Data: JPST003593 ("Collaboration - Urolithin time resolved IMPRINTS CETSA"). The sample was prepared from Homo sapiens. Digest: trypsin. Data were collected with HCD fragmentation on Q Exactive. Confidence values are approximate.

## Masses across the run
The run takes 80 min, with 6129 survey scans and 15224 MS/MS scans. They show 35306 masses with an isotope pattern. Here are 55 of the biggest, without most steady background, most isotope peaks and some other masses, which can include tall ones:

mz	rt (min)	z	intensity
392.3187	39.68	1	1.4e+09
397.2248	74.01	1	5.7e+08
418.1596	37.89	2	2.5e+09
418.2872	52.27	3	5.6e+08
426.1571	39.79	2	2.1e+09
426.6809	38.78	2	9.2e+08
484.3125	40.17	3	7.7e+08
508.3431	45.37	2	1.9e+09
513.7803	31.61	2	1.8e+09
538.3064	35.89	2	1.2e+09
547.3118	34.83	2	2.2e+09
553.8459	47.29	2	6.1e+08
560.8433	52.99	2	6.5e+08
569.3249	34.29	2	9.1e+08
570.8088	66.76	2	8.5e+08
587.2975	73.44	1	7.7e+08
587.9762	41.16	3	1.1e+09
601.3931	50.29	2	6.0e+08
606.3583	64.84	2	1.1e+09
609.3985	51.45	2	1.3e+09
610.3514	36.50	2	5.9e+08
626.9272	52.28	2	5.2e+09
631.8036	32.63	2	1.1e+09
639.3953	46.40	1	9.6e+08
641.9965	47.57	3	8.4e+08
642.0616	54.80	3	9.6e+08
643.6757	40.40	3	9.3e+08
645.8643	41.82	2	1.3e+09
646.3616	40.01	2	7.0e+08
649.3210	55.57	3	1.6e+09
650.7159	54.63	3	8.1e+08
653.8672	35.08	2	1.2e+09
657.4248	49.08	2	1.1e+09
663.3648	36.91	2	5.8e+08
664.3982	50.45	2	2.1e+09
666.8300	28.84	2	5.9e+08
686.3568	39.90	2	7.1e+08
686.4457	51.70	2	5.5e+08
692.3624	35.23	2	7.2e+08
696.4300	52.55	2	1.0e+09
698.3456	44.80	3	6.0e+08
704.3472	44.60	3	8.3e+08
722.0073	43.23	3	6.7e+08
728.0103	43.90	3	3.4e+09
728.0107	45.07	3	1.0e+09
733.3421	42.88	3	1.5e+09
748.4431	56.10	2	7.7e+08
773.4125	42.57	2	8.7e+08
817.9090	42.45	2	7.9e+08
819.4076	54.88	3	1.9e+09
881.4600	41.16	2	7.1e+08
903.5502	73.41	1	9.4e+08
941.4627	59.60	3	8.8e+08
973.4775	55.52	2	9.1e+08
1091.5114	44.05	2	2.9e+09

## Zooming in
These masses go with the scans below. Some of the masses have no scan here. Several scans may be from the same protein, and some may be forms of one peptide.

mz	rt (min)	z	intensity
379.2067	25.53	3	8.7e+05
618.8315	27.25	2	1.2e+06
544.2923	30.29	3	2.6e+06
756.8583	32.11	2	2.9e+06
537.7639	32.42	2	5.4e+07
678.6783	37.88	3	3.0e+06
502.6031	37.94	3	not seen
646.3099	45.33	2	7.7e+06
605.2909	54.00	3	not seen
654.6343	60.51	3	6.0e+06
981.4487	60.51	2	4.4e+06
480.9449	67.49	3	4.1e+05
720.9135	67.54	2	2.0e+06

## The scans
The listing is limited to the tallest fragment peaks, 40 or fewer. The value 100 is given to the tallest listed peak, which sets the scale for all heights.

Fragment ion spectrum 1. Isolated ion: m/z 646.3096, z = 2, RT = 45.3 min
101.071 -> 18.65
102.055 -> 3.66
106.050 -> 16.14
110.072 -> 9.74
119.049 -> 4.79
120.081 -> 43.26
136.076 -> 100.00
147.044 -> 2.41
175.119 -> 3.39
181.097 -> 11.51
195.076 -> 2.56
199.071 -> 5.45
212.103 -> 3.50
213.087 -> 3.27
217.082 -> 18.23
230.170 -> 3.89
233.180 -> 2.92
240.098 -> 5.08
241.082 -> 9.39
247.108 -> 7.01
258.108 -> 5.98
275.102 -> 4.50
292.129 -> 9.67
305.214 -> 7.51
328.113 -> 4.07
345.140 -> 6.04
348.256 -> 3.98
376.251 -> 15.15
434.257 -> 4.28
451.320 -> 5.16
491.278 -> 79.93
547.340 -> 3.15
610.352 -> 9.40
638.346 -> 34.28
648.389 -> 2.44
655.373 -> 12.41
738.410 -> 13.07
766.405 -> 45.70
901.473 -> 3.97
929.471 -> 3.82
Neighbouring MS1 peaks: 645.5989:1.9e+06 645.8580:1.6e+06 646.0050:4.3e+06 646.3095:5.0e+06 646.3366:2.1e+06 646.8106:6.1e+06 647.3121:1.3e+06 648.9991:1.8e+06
Peak labels:
mz,ion
101.07,immonium Q
102.06,immonium E
106.05,y1
120.08,immonium F
136.08,immonium Y
217.08,y2-H2O
240.10,internal-QE-H2O
258.11,internal-QE
292.13,internal-QY
305.21,intact tag
345.14,y3-H2O
348.26,a1
376.25,b1
491.28,b2
610.35,a3
638.35,b3
738.41,a4
766.41,b4
901.47,a5
929.47,b5
Hits:
1. [+304.2071]-ADFQYQES (prob. 98%)
Protein: Protein FAM76B (FAM76B, Q5HYJ3) (or a close relative)

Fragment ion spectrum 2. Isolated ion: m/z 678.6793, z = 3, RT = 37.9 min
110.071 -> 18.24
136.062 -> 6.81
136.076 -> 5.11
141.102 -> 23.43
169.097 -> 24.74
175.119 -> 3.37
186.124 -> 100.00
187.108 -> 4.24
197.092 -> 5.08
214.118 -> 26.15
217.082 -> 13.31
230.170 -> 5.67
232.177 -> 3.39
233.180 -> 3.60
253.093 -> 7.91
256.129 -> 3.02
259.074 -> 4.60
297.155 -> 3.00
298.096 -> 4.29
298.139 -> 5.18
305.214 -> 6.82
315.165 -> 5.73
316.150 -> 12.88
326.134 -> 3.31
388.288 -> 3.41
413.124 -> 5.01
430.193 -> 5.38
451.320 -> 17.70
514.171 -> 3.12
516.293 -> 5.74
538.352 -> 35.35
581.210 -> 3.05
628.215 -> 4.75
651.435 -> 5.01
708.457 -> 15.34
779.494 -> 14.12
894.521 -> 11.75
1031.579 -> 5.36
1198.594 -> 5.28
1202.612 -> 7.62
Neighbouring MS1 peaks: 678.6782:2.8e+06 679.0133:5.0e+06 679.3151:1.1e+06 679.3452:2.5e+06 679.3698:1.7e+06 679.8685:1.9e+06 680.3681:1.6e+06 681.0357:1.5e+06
Peak labels:
mz,ion
110.07,immonium H
186.12,a2
197.09,b2-NH3
214.12,b2
217.08,internal-TD
253.09,internal-HD
297.16,b3-H2O
298.10,internal-C[+57.0215]H
298.14,b3-NH3
305.21,intact tag
315.17,b3
316.15,internal-VTD
413.12,internal-C[+57.0215]HD
430.19,b4
451.32,y1
514.17,internal-TC[+57.0215]HD
516.29,y7++
538.35,y2
651.44,y3
708.46,y4
779.49,y5
894.52,y6
1031.58,y7
Hits:
1. NVTDVVNTC[+57.0215]HDAGISK[+304.2071] (prob. 99%)
Protein: RNA-splicing ligase RtcB homolog (RTCB, Q9Y3I0)

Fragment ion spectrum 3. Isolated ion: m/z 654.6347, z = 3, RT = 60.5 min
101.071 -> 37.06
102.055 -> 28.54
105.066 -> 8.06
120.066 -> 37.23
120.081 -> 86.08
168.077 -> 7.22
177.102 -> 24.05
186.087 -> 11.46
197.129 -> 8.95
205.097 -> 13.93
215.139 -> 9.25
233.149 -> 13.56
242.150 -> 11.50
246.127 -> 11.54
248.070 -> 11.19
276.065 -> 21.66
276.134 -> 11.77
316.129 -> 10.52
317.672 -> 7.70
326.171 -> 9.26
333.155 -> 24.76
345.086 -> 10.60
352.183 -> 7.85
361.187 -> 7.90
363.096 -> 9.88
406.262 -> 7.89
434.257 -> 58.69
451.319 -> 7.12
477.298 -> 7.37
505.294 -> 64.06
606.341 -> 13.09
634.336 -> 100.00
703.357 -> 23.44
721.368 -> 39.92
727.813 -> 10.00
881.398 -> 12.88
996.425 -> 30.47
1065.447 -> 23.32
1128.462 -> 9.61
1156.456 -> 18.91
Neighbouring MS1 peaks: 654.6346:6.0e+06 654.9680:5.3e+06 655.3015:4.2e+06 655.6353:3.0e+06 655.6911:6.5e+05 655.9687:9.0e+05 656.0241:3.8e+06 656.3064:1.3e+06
Peak labels:
mz,ion
101.07,immonium Q
102.06,y1-H2O
120.07,y1
120.08,immonium F
177.10,internal-GF-CO
186.09,internal-QG
205.10,internal-GF
215.14,y2-H2O
233.15,y2
242.15,internal-LQ
248.07,internal-SC[+57.0215]
276.07,internal-C[+57.0215]D
276.13,internal-FQ
333.16,internal-QGF
345.09,internal-SC[+57.0215]D-H2O
363.10,internal-SC[+57.0215]D
406.26,a1
434.26,b1
477.30,a2
505.29,b2
606.34,a3
634.34,b3
703.36,b4-H2O
721.37,b4
881.40,b5
996.43,b6
1128.46,a7
1156.46,b7
Hits:
1. [+304.2071]-EAESC[+57.0215]DC[+57.0215]LQGFQLT (prob. 99%)
Protein: Tubulin beta-4B chain (TUBB4B, P68371) (or a close relative)

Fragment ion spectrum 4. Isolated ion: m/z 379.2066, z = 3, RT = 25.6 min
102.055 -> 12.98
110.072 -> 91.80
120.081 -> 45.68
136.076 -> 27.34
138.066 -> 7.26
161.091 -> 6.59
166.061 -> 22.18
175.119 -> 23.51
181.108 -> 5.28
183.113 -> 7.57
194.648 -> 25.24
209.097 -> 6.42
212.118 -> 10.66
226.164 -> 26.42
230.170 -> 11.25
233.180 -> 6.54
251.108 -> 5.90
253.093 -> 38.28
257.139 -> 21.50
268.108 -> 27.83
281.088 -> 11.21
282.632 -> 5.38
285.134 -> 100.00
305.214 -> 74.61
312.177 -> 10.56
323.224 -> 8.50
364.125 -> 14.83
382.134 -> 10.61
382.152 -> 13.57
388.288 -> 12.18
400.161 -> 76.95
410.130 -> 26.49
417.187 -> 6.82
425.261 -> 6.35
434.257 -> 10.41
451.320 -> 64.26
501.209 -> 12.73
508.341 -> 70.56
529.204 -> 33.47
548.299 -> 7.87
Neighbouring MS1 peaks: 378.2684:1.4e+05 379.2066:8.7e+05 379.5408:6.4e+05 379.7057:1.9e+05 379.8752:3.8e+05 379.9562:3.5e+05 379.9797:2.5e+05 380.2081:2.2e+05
Peak labels:
mz,ion
102.06,immonium E
110.07,immonium H
120.08,immonium F
226.16,y1++
253.09,internal-HD
257.14,a2
285.13,b2
305.21,intact tag
364.13,internal-HDE-H2O
382.13,internal-HDE
382.15,b3-H2O
400.16,b3
451.32,y1
501.21,a4
508.34,y2
529.20,b4
Hits:
1. FHDEVGK[+304.2071] (prob. 95%)
Protein: ADP-ribosylation factor-binding protein GGA1 (GGA1, Q9UJY5)

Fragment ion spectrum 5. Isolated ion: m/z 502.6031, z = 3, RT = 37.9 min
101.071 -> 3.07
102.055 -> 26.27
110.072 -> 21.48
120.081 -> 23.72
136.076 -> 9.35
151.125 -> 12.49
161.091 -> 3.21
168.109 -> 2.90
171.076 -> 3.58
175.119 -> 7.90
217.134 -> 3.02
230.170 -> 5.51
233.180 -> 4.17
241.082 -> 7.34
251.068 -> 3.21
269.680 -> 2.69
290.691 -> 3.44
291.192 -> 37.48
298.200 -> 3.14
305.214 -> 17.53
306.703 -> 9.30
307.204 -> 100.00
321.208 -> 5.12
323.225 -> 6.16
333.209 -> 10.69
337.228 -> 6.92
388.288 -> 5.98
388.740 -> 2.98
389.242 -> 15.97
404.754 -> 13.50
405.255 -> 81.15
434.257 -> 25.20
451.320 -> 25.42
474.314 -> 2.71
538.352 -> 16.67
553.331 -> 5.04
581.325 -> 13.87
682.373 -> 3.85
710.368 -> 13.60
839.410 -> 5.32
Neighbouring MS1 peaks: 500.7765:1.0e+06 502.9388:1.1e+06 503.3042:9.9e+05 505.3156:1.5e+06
Peak labels:
mz,ion
102.06,immonium E
120.08,immonium F
269.68,y2++
305.21,intact tag
434.26,b1
451.32,y1
538.35,y2
553.33,a2
581.33,b2
682.37,a3
710.37,b3
839.41,b4
Hits:
1. [+304.2071]-EFEEESK[+304.2071] (prob. 99%)
Protein: Metastasis-associated protein MTA2 (MTA2, O94776)

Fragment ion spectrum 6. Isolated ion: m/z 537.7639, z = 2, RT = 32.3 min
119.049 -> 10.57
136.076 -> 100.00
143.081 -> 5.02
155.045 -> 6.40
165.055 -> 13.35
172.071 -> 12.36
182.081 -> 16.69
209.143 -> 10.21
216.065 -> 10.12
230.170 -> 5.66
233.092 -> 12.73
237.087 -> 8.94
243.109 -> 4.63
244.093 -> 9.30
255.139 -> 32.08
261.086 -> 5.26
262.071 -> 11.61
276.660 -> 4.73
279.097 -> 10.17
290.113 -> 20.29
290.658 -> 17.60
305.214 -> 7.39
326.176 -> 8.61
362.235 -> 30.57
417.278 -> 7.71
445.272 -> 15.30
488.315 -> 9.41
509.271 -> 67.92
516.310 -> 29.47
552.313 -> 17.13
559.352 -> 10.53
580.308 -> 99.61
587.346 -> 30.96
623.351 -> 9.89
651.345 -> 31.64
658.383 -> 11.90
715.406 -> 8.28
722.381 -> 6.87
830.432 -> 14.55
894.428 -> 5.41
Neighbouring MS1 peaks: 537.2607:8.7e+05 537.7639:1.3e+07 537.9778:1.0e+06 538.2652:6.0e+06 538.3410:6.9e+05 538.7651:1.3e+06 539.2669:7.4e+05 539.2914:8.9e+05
Peak labels:
mz,ion
136.08,immonium Y
143.08,internal-AA
172.07,internal-GN
182.08,y1
243.11,internal-AGN
279.10,y2-NH3
305.21,intact tag
362.24,b1
445.27,b2-CH4SO
509.27,b2
516.31,b3-CH4SO
552.31,a3
580.31,b3
587.35,b4-CH4SO
623.35,a4
651.35,b4
658.38,b5-CH4SO
715.41,b6-CH4SO
722.38,b5
Hits:
1. [+304.2071]-GM[+15.9949]AAAGNY (prob. 99%)
Protein: RNA-splicing ligase RtcB homolog (RTCB, Q9Y3I0)

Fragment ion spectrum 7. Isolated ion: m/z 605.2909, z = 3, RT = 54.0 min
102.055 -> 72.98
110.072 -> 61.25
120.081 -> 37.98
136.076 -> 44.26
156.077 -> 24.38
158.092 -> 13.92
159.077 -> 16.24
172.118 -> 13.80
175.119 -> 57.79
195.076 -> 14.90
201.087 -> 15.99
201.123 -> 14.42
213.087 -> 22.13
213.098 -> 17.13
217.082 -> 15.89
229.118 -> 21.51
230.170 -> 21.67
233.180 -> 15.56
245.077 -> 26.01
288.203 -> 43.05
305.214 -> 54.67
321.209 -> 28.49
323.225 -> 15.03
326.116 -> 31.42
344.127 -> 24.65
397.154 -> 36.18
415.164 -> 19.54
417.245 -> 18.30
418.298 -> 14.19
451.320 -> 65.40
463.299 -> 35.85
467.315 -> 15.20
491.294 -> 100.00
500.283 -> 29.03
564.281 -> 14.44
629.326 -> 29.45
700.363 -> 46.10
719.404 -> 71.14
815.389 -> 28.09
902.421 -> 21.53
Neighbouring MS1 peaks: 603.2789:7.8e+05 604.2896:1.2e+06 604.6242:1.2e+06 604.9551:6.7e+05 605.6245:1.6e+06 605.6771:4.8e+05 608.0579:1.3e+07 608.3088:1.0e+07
Peak labels:
mz,ion
102.06,immonium E
158.09,y1-NH3
175.12,y1
288.20,y2
305.21,intact tag
417.25,y3
463.30,a1
491.29,b1
500.28,y4-CH4SO
564.28,y4
629.33,y5-CH4SO
700.36,y6-CH4SO
719.40,b3
815.39,y7-CH4SO
902.42,y8-CH4SO
Hits:
1. [+304.2071]-WLDESDAEM[+15.9949]ELR (prob. 99%)
Protein: Very-long-chain (3R)-3-hydroxyacyl-CoA dehydratase 3 (HACD3, Q9P035)

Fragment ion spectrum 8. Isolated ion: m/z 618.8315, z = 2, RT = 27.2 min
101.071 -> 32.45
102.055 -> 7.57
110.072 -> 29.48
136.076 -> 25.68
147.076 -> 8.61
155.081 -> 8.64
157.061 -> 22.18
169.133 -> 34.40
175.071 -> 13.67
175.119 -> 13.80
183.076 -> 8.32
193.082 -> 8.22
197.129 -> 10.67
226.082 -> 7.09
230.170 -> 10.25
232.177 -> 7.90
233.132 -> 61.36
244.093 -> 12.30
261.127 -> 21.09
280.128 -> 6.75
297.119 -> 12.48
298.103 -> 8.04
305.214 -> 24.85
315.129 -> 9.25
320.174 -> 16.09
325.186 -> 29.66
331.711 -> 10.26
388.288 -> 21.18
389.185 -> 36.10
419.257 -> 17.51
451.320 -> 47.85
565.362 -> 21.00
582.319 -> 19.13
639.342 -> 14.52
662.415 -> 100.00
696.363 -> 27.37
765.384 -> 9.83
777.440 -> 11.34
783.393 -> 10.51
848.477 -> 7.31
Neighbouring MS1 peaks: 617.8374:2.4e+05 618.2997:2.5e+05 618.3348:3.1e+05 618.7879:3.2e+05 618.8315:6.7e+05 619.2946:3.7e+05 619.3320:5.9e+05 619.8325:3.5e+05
Peak labels:
mz,ion
101.07,immonium Q
197.13,b2-CH4SO
233.13,a2
261.13,b2
305.21,intact tag
315.13,internal-QAD
325.19,b3-CH4SO
389.19,b3
451.32,y1
565.36,y2
662.42,y3
777.44,y4
848.48,y5
Hits:
1. M[+15.9949]LQADPNK[+304.2071] (prob. 99%)
Protein: RNA-splicing ligase RtcB homolog (RTCB, Q9Y3I0)

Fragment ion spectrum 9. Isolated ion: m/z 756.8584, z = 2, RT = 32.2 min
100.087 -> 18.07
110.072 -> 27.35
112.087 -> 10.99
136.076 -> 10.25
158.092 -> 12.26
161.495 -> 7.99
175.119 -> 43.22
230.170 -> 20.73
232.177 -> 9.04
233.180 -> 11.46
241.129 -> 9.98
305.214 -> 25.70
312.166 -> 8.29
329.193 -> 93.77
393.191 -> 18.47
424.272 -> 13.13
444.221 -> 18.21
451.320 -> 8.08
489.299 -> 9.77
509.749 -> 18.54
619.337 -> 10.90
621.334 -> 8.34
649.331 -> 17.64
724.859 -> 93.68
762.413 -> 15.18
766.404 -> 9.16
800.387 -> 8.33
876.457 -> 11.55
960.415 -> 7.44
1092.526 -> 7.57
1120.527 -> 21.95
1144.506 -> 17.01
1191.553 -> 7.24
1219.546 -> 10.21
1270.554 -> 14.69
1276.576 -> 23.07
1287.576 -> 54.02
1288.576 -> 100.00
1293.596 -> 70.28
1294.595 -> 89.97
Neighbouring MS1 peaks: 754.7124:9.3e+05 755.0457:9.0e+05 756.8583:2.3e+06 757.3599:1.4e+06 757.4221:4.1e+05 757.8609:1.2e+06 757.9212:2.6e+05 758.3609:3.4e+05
Peak labels:
mz,ion
112.09,immonium R-NH3
158.09,y1-NH3
175.12,y1
305.21,intact tag
329.19,y3-CH4SO
393.19,y3
444.22,y4-CH4SO
489.30,b2
621.33,a3
649.33,b3
724.86,parent-CH4SO++
762.41,b4
800.39,y7-CH4SO
876.46,b5
960.42,y8-CH4SO
1092.53,a7
1120.53,b7
1191.55,b8
Hits:
1. [+304.2071]-PSC[+57.0215]LNEDAM[+15.9949]R (prob. 99%)
Protein: UPF0461 protein C5orf24 (C5orf24, Q7Z6I8)

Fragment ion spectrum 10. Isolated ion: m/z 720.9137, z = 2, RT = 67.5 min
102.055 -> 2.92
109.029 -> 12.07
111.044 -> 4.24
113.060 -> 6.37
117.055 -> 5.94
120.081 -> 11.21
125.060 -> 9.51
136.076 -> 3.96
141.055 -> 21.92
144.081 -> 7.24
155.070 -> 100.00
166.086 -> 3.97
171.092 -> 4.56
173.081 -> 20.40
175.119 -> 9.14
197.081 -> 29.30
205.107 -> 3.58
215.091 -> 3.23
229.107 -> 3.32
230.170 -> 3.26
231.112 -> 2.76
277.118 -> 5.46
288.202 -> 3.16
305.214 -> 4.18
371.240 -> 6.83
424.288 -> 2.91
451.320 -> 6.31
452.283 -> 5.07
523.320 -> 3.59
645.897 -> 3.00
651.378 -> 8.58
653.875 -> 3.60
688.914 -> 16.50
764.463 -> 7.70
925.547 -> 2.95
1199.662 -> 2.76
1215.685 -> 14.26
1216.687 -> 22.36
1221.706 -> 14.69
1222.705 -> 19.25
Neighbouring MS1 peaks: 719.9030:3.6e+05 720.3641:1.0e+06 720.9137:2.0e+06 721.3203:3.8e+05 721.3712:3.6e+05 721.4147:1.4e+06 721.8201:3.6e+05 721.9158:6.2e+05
Peak labels:
mz,ion
102.06,immonium E
120.08,immonium F
175.12,y1
288.20,y2
305.21,intact tag
371.24,y3-CH4SO
424.29,a1
452.28,b1
523.32,b2
651.38,b3
688.91,parent-CH4SO++
764.46,b4
925.55,y8-CH4SO
Hits:
1. [+304.2071]-FAQLLEM[+15.9949]LR (prob. 90%)
Protein: N-sulphoglucosamine sulphohydrolase (SGSH, P51688)

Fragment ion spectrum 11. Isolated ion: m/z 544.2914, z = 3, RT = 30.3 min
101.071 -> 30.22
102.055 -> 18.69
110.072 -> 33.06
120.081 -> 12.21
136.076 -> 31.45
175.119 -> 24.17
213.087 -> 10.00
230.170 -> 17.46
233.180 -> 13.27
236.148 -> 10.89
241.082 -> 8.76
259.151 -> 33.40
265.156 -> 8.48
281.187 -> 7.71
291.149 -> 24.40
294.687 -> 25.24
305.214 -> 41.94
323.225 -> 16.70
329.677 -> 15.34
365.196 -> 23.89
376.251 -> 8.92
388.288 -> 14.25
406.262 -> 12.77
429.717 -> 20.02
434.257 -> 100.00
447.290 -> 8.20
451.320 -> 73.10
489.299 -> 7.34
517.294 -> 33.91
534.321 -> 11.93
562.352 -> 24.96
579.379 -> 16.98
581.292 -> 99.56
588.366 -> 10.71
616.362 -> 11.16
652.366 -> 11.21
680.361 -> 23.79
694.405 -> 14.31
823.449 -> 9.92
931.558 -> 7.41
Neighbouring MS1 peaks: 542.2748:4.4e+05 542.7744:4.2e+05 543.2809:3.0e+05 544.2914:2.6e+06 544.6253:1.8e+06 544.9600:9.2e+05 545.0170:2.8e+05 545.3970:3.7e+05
Peak labels:
mz,ion
101.07,immonium Q
102.06,immonium E
305.21,intact tag
406.26,a1
434.26,b1
451.32,y1
517.29,b2-CH4SO
562.35,y2-NH3
579.38,y2
581.29,b2
616.36,b3-CH4SO
652.37,a3
680.36,b3
694.41,y3
823.45,y4
Hits:
1. [+304.2071]-EM[+15.9949]VQEDQK[+304.2071] (prob. 99%)
Protein: ADP-ribosylation factor-binding protein GGA1 (GGA1, Q9UJY5)

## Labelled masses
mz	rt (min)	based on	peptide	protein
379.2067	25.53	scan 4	FHDEVGK[+304.2071]	GGA1
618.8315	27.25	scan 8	M[+15.9949]LQADPNK[+304.2071]	RTCB
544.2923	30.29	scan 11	[+304.2071]-EM[+15.9949]VQEDQK[+304.2071]	GGA1
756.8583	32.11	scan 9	[+304.2071]-PSC[+57.0215]LNEDAM[+15.9949]R	C5orf24
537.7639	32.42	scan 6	[+304.2071]-GM[+15.9949]AAAGNY	RTCB
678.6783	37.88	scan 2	NVTDVVNTC[+57.0215]HDAGISK[+304.2071]	RTCB
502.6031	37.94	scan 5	[+304.2071]-EFEEESK[+304.2071]	MTA2
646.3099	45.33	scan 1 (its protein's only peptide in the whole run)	[+304.2071]-ADFQYQES	FAM76B (or a close relative) (rests on one peptide)
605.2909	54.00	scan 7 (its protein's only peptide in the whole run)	[+304.2071]-WLDESDAEM[+15.9949]ELR	HACD3 (rests on one peptide)
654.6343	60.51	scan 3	[+304.2071]-EAESC[+57.0215]DC[+57.0215]LQGFQLT	TUBB4B (or a close relative)
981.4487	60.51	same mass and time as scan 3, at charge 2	[+304.2071]-EAESC[+57.0215]DC[+57.0215]LQGFQLT	TUBB4B (or a close relative)
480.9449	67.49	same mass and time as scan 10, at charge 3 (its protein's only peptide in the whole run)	[+304.2071]-FAQLLEM[+15.9949]LR	SGSH (rests on one peptide)
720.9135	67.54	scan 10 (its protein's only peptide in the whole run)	[+304.2071]-FAQLLEM[+15.9949]LR	SGSH (rests on one peptide)

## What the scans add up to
- Scans 2, 6 and 8: 3 peptides of RNA-splicing ligase RtcB homolog (RTCB, Q9Y3I0). These scans cover residues 199-206, 309-316 and 477-492 of its 505 residues.
- Scans 4 and 11: 2 peptides of ADP-ribosylation factor-binding protein GGA1 (GGA1, Q9UJY5). These scans cover residues 81-87 and 199-206 of its 639 residues.